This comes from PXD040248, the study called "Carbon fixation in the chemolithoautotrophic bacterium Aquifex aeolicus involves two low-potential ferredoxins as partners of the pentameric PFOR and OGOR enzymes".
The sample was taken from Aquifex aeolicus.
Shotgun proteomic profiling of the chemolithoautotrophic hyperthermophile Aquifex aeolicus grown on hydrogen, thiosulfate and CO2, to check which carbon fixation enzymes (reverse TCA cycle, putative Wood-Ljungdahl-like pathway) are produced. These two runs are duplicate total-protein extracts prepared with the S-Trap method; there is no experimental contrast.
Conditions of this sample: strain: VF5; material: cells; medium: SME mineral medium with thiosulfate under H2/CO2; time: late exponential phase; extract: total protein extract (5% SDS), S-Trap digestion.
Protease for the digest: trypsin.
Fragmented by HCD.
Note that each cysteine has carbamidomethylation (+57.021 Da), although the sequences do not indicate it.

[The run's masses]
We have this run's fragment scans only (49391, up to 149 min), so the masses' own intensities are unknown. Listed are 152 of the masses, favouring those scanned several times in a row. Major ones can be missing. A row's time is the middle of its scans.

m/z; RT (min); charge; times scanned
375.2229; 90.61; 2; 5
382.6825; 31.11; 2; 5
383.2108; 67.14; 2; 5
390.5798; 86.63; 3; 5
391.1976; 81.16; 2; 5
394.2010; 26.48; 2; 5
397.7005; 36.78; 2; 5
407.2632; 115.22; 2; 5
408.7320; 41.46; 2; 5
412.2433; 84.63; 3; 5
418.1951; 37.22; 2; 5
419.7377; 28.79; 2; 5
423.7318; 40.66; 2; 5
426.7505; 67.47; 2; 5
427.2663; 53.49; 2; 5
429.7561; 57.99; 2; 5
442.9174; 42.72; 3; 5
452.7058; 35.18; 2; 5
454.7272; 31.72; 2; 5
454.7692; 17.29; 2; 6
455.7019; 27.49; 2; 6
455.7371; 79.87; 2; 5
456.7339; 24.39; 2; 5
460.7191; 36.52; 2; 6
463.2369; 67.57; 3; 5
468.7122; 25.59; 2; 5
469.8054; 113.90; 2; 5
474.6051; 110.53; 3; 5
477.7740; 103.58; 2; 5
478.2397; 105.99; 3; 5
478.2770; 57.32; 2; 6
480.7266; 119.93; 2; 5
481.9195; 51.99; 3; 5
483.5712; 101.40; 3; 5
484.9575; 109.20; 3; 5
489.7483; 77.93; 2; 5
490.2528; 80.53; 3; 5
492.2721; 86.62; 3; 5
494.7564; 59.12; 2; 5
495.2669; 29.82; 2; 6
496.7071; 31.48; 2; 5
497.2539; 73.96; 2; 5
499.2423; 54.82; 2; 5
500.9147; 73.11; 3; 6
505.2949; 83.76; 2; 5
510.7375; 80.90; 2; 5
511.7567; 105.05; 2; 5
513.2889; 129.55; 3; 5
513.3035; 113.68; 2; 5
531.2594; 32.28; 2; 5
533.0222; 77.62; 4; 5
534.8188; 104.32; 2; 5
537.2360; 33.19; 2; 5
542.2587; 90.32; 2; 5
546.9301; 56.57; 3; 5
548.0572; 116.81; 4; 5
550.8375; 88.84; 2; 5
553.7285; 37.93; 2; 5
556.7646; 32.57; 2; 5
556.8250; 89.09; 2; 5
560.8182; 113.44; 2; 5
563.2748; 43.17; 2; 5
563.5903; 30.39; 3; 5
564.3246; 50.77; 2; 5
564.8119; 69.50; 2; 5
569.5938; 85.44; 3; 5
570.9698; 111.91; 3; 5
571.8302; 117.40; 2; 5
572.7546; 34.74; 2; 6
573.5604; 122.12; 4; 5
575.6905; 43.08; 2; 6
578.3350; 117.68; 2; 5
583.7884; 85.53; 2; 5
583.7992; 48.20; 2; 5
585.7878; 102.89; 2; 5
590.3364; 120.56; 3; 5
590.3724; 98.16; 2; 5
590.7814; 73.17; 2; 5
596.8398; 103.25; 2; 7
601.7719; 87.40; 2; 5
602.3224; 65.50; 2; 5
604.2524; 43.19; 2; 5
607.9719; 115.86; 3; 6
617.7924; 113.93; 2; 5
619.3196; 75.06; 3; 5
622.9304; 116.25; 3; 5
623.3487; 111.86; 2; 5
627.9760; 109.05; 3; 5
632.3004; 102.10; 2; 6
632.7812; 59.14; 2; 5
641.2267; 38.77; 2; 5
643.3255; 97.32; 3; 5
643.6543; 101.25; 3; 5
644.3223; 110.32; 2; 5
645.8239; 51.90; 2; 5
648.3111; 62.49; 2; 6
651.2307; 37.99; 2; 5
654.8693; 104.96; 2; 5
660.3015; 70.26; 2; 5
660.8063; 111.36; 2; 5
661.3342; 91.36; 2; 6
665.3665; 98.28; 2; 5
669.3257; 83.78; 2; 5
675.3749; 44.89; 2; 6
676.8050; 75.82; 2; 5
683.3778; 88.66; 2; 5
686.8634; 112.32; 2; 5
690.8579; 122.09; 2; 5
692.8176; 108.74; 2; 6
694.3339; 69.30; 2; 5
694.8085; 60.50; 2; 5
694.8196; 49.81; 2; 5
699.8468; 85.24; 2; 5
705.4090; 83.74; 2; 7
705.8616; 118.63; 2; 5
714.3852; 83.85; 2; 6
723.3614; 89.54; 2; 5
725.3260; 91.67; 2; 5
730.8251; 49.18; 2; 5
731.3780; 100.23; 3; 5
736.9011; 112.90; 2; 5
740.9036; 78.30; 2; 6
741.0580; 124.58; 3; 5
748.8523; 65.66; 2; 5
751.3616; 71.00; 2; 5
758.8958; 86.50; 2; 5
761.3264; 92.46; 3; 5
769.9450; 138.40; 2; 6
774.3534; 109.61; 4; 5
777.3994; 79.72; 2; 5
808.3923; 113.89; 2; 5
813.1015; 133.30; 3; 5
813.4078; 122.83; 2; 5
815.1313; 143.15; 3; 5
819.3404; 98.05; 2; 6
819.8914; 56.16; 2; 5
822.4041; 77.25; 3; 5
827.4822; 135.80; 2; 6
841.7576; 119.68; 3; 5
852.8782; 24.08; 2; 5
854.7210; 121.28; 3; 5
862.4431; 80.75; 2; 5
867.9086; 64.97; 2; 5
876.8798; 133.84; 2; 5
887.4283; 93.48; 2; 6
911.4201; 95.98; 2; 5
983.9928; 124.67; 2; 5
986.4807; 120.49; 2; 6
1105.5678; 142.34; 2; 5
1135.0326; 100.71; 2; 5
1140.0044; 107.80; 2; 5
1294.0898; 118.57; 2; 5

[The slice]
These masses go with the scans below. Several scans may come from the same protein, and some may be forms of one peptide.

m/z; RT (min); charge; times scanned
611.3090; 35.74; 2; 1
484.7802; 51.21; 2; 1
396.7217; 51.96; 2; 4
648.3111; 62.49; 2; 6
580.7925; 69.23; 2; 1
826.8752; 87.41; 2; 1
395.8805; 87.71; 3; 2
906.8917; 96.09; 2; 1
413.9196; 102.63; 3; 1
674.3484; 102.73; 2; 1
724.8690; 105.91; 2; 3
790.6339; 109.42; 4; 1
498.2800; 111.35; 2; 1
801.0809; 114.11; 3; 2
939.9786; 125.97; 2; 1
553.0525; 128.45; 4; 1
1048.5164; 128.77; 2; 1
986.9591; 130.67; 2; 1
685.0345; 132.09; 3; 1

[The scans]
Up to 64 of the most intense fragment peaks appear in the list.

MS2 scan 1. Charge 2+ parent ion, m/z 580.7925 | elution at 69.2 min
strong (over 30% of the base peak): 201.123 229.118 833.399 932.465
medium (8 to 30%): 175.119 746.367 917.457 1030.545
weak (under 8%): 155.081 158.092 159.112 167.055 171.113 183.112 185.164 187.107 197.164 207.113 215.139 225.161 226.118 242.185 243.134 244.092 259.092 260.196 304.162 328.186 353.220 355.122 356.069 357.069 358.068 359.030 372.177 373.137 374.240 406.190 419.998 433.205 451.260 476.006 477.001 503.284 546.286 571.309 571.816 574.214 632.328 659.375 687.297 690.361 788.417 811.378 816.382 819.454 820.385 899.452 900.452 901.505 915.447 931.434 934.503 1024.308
Interpreted peaks: none
Best hit: not identified

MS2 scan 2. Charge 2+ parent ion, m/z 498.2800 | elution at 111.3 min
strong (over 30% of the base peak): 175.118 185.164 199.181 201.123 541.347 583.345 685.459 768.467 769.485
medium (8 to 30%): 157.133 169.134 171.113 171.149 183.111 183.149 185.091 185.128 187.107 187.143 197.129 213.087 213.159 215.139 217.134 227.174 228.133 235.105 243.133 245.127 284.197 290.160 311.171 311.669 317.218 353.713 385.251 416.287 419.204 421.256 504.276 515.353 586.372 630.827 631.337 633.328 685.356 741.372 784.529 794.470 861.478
Interpreted peaks: none
Best hit: no peptide assigned

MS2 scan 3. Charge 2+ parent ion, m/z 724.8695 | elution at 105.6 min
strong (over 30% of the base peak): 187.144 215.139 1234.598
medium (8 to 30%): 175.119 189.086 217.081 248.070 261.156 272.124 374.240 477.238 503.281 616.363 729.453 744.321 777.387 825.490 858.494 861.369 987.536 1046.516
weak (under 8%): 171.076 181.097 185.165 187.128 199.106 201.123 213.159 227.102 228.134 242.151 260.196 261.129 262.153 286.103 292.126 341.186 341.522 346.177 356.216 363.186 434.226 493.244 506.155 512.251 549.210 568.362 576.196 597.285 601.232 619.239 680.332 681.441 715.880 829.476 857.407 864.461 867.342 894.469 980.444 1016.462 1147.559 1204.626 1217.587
Interpreted peaks: a2 187.144, int LS 201.123, b2 215.139, int IN 228.134, int SC 248.070, y2 261.156, int EIL 356.216, y3 374.240, y4 503.281, int SCEE 506.155, y5 616.363, y6 729.453, y7 858.494, y8 987.536, y9 1147.559, y10 1234.598
Best hit: TLSCEEILEINK [almost certain, 99%]

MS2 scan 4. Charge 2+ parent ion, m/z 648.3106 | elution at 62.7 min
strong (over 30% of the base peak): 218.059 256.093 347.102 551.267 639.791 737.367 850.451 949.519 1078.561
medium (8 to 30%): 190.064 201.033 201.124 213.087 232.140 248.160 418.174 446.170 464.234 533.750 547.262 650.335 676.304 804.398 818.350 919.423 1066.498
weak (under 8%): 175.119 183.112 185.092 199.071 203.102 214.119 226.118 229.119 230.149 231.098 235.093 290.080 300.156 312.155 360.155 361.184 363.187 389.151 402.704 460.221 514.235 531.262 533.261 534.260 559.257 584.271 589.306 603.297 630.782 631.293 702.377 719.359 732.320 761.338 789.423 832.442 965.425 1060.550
Interpreted peaks: none
Best hit: unknown

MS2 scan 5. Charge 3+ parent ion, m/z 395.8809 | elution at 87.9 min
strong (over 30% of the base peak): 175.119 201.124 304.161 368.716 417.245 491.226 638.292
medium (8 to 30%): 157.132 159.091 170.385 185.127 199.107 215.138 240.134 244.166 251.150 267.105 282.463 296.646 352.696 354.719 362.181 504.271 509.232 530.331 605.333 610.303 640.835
Interpreted peaks: y1 175.119, a2 215.138, int IH 251.150, y2 304.161, b3-H2O 362.181, y3 417.245, b4-H2O 491.226, b4 509.232, y4 530.331, b5-H2O 638.292
Best hit: EIHEFLLER [almost certain, 99%]

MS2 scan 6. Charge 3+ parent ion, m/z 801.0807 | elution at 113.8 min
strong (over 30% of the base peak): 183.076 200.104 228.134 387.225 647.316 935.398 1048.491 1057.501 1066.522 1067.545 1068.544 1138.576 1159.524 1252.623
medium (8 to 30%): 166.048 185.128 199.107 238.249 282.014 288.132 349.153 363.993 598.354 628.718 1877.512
Interpreted peaks: none
Best hit: unassigned

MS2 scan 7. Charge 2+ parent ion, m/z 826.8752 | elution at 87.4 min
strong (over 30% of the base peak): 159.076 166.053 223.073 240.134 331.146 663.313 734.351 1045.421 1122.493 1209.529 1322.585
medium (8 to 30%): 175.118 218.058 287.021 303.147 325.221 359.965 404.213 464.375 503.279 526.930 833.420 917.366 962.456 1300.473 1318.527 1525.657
Interpreted peaks: int GC 218.058, a3 303.147, b3 331.146, y3 404.213, y4 503.279, y5 663.313, y6 734.351, y7 833.420, y8 962.456, y9 1122.493, y10 1209.529, y11 1322.585
Best hit: IGCLSCEVACVQEK [almost certain, 99%]

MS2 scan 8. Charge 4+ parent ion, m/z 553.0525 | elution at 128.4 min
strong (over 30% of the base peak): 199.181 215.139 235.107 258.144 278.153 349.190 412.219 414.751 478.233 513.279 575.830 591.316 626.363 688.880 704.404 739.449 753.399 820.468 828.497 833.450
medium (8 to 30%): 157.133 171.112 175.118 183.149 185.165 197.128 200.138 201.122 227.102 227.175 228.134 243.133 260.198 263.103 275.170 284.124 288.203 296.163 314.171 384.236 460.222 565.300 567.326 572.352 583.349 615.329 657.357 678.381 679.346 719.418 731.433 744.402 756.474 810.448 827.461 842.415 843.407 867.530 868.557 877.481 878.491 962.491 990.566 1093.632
Interpreted peaks: int IL-CO 199.181, int LN-CO 200.138, int EI-CO 215.139, int PE 227.102, int IL 227.175, int LN 228.134, int EI 243.133, y2 278.153, int PEG 284.124, y5^2+ 296.163, int IEA 314.171, y3 349.190, b3 384.236, int KPEG 412.219, y4-H2O 460.222, y4 478.233, b4 513.279, b10-NH3^2+ 567.326, b10^2+ 575.830, y5 591.316, b5 626.363, b12^2+ 688.880, y6 704.404, b6 739.449, b13-H2O^2+ 744.402, b13^2+ 753.399, y7 833.450, b7 867.530, y8 962.491, b9 1093.632
Best hit: RLNEILKPEGPEELIEAMK [almost certain, 99%]

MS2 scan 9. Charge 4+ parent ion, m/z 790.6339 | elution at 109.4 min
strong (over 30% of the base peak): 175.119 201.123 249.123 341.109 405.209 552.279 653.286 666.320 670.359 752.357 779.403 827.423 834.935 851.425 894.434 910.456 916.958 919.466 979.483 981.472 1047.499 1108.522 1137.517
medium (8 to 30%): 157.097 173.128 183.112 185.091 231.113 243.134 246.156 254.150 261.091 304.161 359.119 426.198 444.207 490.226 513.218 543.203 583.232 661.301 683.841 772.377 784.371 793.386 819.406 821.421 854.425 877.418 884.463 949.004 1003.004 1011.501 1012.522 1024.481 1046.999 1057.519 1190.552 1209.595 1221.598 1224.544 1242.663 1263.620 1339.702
Interpreted peaks: int PS-CO 157.097, a2 173.128, y1 175.119, b2-H2O 183.112, int PS 185.091, b2 201.123, int FT-H2O 231.113, int FT 249.123, b3-H2O 254.150, y2 304.161, int NED-H2O 341.109, int NED 359.119, y3 405.209, b5-H2O 426.198, b5 444.207, int DLNF 490.226, int PSNED 543.203, y4 552.279, y11^2+ 661.301, y5 666.320, b13^2+ 670.359, y6 779.403, b16^2+ 827.423, y7-NH3 877.418, y7 894.434, b18-H2O^2+ 910.456, b18^2+ 919.466, b20-NH3^2+ 1003.004, b20^2+ 1011.501, y9 1137.517, b23^2+ 1190.552, y10 1224.544, b12 1242.663, b13 1339.702
Best hit: LSAN[+0.9840]GIIIAHNHPQGEPSPSNEDLNFTER picked at isotope +1 [highly likely, 85%]; LSANGIIIAHN[+0.9840]HPQGEPSPSNEDLNFTER picked at isotope +1 [less likely, 5%]

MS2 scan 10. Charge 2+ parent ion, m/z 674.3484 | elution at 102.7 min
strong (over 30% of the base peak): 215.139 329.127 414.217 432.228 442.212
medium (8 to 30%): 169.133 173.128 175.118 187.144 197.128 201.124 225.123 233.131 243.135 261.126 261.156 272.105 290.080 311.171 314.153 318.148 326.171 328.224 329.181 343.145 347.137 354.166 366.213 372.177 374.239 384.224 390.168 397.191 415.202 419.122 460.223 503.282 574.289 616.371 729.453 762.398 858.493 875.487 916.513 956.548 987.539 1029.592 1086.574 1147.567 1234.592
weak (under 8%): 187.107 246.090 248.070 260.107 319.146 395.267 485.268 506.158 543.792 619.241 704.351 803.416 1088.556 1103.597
Relative to scan 3, the neutral mass is about 101.04 Da lighter. Shared peaks include that scan's y3, y4, y5, y6, y7, y8, y9 and y10.
Interpreted peaks: a2 173.128, b2 201.124, y2 261.156, b3-H2O 343.145, y3 374.239, y4-H2O 485.268, y4 503.282, y9^2+ 574.289, y5 616.371, b5 619.241, y6 729.453, y7 858.493, y8 987.539, y9 1147.567, y10 1234.592
Best hit: LSCEEILEINK [highly likely, 90%]

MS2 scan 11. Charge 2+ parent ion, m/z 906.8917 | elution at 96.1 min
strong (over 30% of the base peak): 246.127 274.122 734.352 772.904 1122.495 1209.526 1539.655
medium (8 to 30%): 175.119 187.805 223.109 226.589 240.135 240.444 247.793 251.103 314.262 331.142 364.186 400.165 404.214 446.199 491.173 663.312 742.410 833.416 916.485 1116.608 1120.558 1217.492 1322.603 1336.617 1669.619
Against scan 7, the neutral mass is about 160.03 Da heavier. The peaks in common include that scan's y3, y5, y6, y7, y9, y10 and y11. Moved by the same mass: scan 7's b3 to 491.173 (b4 here).
Interpreted peaks: a2 246.127, b2 274.122, b3 331.142, y3 404.214, b4 491.173, y5 663.312, y6 734.352, y7 833.416, y9 1122.495, y10 1209.526, y11 1322.603, y13 1539.655
Best hit: CIGCLSCEVACVQEK [almost certain, 99%]

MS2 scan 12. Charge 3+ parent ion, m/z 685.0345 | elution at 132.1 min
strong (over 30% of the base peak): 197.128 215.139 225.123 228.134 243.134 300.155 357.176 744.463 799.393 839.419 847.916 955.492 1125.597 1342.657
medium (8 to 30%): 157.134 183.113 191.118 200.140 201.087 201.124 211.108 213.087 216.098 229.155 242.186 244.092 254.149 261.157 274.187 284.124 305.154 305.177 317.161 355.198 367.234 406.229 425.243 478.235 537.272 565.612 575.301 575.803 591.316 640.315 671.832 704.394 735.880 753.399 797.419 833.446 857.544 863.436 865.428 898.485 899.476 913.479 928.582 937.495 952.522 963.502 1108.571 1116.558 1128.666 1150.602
Relative to scan 8, the neutral mass is about 156.10 Da lighter. Shared peaks include that scan's y4, y5, y6 and y7. Shifted by that mass: scan 8's b3 to 228.134 (b2 here), b4 to 357.176 (b3 here).
Interpreted peaks: a2 200.140, b2-NH3 211.108, b2 228.134, b3 357.176, y4 478.235, y5 591.316, y12^2+ 671.832, y6 704.394, y13^2+ 735.880, y7 833.446, y16^2+ 913.479, y10 1116.558, y12 1342.657
Best hit: LNEILKPEGPEELIEAMK [almost certain, 99%]
Probable co-eluting peptide: EIAEAIANSLLVK (2+, m/z 685.90): b2 243.134, y7 744.463, y8 857.544, y9 928.582, y11 1128.666

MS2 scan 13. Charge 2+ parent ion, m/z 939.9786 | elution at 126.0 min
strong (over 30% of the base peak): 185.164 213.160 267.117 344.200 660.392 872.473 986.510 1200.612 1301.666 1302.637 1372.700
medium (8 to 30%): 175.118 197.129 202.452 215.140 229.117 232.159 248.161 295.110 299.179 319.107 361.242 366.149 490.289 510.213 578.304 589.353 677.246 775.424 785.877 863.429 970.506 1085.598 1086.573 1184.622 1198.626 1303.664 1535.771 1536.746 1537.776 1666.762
Interpreted peaks: a2 185.164, int LT-H2O 197.129, b2 213.160, int LT 215.140, int VE 229.117, y2 248.161, int MY-CO 267.117, int MY 295.110, b3 344.200, y3 361.242, int MYA 366.149, y4 490.289, b5 578.304, y5 589.353, y6 660.392, y7 775.424, y8 872.473, y9 986.510, y10 1085.598, y11 1200.612, y12 1301.666, y13 1372.700, y14 1535.771
Best hit: LVMYATDVNPDAVELTK [almost certain, 99%]

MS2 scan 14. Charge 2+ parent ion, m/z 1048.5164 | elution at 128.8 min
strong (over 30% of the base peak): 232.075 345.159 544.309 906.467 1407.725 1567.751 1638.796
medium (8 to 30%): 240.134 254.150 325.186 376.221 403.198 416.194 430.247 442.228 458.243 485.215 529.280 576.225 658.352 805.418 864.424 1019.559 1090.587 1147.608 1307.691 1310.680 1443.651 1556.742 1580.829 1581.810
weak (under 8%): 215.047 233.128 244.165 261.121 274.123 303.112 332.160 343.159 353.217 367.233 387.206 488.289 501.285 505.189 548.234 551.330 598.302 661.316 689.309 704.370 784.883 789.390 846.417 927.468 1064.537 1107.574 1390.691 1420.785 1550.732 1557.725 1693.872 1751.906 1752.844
Interpreted peaks: b2 232.075, int PY-CO 233.128, int PY 261.121, int CI 274.123, b3 345.159, y3 376.221, int CII 387.206, a4 430.247, b4 458.243, a5 501.285, b5 529.280, y5 544.309, y6 658.352, a6 661.316, b6 689.309, y13^2+ 704.370, y7 805.418, y8 906.467, y9 1019.559, y10 1090.587, y11 1147.608, y12 1310.680, y13-NH3 1390.691, y13 1407.725, y14-NH3 1550.732, y14 1567.751, y15 1638.796
Best hit: ACIIACPYGAITFNPATQK [almost certain, 99%]

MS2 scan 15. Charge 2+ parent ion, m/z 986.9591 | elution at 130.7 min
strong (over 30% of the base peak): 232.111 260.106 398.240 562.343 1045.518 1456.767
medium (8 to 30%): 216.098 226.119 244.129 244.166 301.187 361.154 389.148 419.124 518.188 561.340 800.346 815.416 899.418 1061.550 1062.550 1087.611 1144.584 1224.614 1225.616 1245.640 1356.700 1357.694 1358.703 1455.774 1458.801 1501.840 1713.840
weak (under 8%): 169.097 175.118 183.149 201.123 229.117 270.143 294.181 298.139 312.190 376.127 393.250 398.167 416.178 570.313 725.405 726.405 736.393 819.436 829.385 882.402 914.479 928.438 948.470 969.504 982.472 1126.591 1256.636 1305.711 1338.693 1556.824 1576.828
Interpreted peaks: a2 232.111, y2 244.166, b2 260.106, b3 361.154, y7 815.416, y8 914.479, y9 1061.550, y9 isotope 1062.550, y10 1224.614, y10 isotope 1225.616
Best hit: CVTN[+0.9840]CLYFVEVDEVPK [about even, 60%]; CVTNCLYFVEVDEVPK picked at isotope +1 [less likely, 20%]; something unlisted [less likely, 20%]
Either deamidation, or the instrument picked a heavier isotope.

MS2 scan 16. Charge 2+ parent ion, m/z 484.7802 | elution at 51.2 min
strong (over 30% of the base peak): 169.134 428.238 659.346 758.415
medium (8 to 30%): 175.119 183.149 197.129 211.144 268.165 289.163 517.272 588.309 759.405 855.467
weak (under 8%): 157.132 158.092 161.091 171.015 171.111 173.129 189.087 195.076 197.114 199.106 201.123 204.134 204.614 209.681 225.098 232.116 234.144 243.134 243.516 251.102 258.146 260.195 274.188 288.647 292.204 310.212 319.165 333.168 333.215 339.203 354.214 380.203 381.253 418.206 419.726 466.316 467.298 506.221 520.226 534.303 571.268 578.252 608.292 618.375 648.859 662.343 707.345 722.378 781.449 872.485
Interpreted peaks: y1-NH3 158.092, int PV-CO 169.134, int VA 171.111, y1 175.119, a2 183.149, int PV 197.129, b2 211.144, int PVA 268.165, y2 289.163, b3-H2O 292.204, b3 310.212, int PVAA 339.203, b4 381.253, y3 418.206, y8-NH3^2+ 419.726, y8^2+ 428.238, y4 517.272, y5 588.309, y6 659.346, y7 758.415, y8 855.467
Best hit: IPVAAVENR [almost certain, 99%]

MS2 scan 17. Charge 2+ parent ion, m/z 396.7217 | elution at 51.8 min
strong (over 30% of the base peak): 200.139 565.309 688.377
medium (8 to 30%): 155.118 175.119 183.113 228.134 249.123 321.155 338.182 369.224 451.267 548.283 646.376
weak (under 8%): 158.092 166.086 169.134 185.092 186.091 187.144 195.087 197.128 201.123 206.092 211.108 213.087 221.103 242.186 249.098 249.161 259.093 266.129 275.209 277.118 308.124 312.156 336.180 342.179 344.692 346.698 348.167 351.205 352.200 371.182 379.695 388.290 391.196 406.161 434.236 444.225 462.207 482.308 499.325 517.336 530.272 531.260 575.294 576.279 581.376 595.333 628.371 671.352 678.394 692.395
Interpreted peaks: y1-NH3 158.092, y1 175.119, a3 200.139, b3 228.134, b4 342.179, int NYI 391.196, y3-NH3 434.236, y3 451.267, y4-NH3 548.283, y4 565.309
Best hit: GVANYIR [less likely, 30%]; something unlisted [more likely than not, 70%]

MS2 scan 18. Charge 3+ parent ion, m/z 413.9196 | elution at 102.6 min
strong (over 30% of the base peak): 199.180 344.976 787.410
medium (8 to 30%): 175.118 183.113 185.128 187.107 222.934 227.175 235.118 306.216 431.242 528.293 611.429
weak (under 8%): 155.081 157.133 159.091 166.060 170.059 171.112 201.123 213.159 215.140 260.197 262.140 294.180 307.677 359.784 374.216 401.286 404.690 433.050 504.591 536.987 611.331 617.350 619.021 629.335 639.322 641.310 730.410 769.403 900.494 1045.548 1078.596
Interpreted peaks: int IG 171.112, a2 199.180, b2 227.175, int PH 235.118, y2 294.180, y3 431.242, y4 528.293, y5-H2O 611.331, y5 629.335, y7-H2O 769.403, y7 787.410, y8 900.494
Best hit: LILIGTTPHFK [almost certain, 99%]

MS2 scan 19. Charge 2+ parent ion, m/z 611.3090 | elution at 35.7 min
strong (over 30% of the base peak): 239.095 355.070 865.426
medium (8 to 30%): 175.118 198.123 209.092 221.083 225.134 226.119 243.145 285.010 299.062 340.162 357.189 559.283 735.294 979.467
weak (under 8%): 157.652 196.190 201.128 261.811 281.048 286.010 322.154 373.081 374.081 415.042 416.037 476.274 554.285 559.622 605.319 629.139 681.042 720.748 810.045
Interpreted peaks: b2-H2O 225.134, b2-NH3 226.119, b2 243.145, b3-NH3 340.162, b3 357.189, y4 476.274, y9^2+ 554.285, y5 605.319, y7 865.426, y8 979.467
Best hit: NKNPYESIEK [almost certain, 99%]

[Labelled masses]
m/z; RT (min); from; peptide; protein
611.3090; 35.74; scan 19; NKNPYESIEK; AB hydrolase-1 domain-containing protein (O67895)
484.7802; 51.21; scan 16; IPVAAVENR; pstS
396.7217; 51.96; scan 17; GVANYIR (only a guess); pstS, if the peptide is right
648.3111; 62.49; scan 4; unassigned; -
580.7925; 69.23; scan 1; unassigned; -
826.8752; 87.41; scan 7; IGCLSCEVACVQEK; dmsB2
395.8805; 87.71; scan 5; EIHEFLLER; MnmC-like methyltransferase domain-containing protein (O67789)
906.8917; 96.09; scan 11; CIGCLSCEVACVQEK; dmsB2
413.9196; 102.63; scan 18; LILIGTTPHFK; AB hydrolase-1 domain-containing protein (O67895)
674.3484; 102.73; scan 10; LSCEEILEINK; ispA
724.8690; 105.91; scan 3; TLSCEEILEINK; ispA
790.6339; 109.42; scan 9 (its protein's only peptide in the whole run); LSAN[+0.9840]GIIIAHNHPQGEPSPSNEDLNFTER picked at isotope +1; aq_1610 (rests on one peptide)
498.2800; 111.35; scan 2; unassigned; -
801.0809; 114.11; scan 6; unassigned; -
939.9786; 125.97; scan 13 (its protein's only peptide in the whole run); LVMYATDVNPDAVELTK; prmC (rests on one peptide)
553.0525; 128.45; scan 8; RLNEILKPEGPEELIEAMK; ispA
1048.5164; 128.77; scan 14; ACIIACPYGAITFNPATQK; dmsB2
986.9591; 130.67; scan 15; CVTN[+0.9840]CLYFVEVDEVPK (uncertain); dmsB2, if the peptide is right
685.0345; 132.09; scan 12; LNEILKPEGPEELIEAMK; ispA

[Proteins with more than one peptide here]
- Scans 3, 8, 10 and 12: 4 peptides of Farnesyl diphosphate synthase (ispA, O66952). These scans cover residues 14-32 and 128-139 of its 262 residues.
- Scans 7, 11 and 14: 3 peptides of Dimethylsulfoxide reductase chain B (dmsB2, O66481). These scans cover residues 13-27 and 96-114 of its 170 residues. Scan 15 may belong here too.
- Scans 18 and 19: 2 peptides of AB hydrolase-1 domain-containing protein (aq_2138, O67895). These scans cover residues 34-43 and 82-92 of its 207 residues.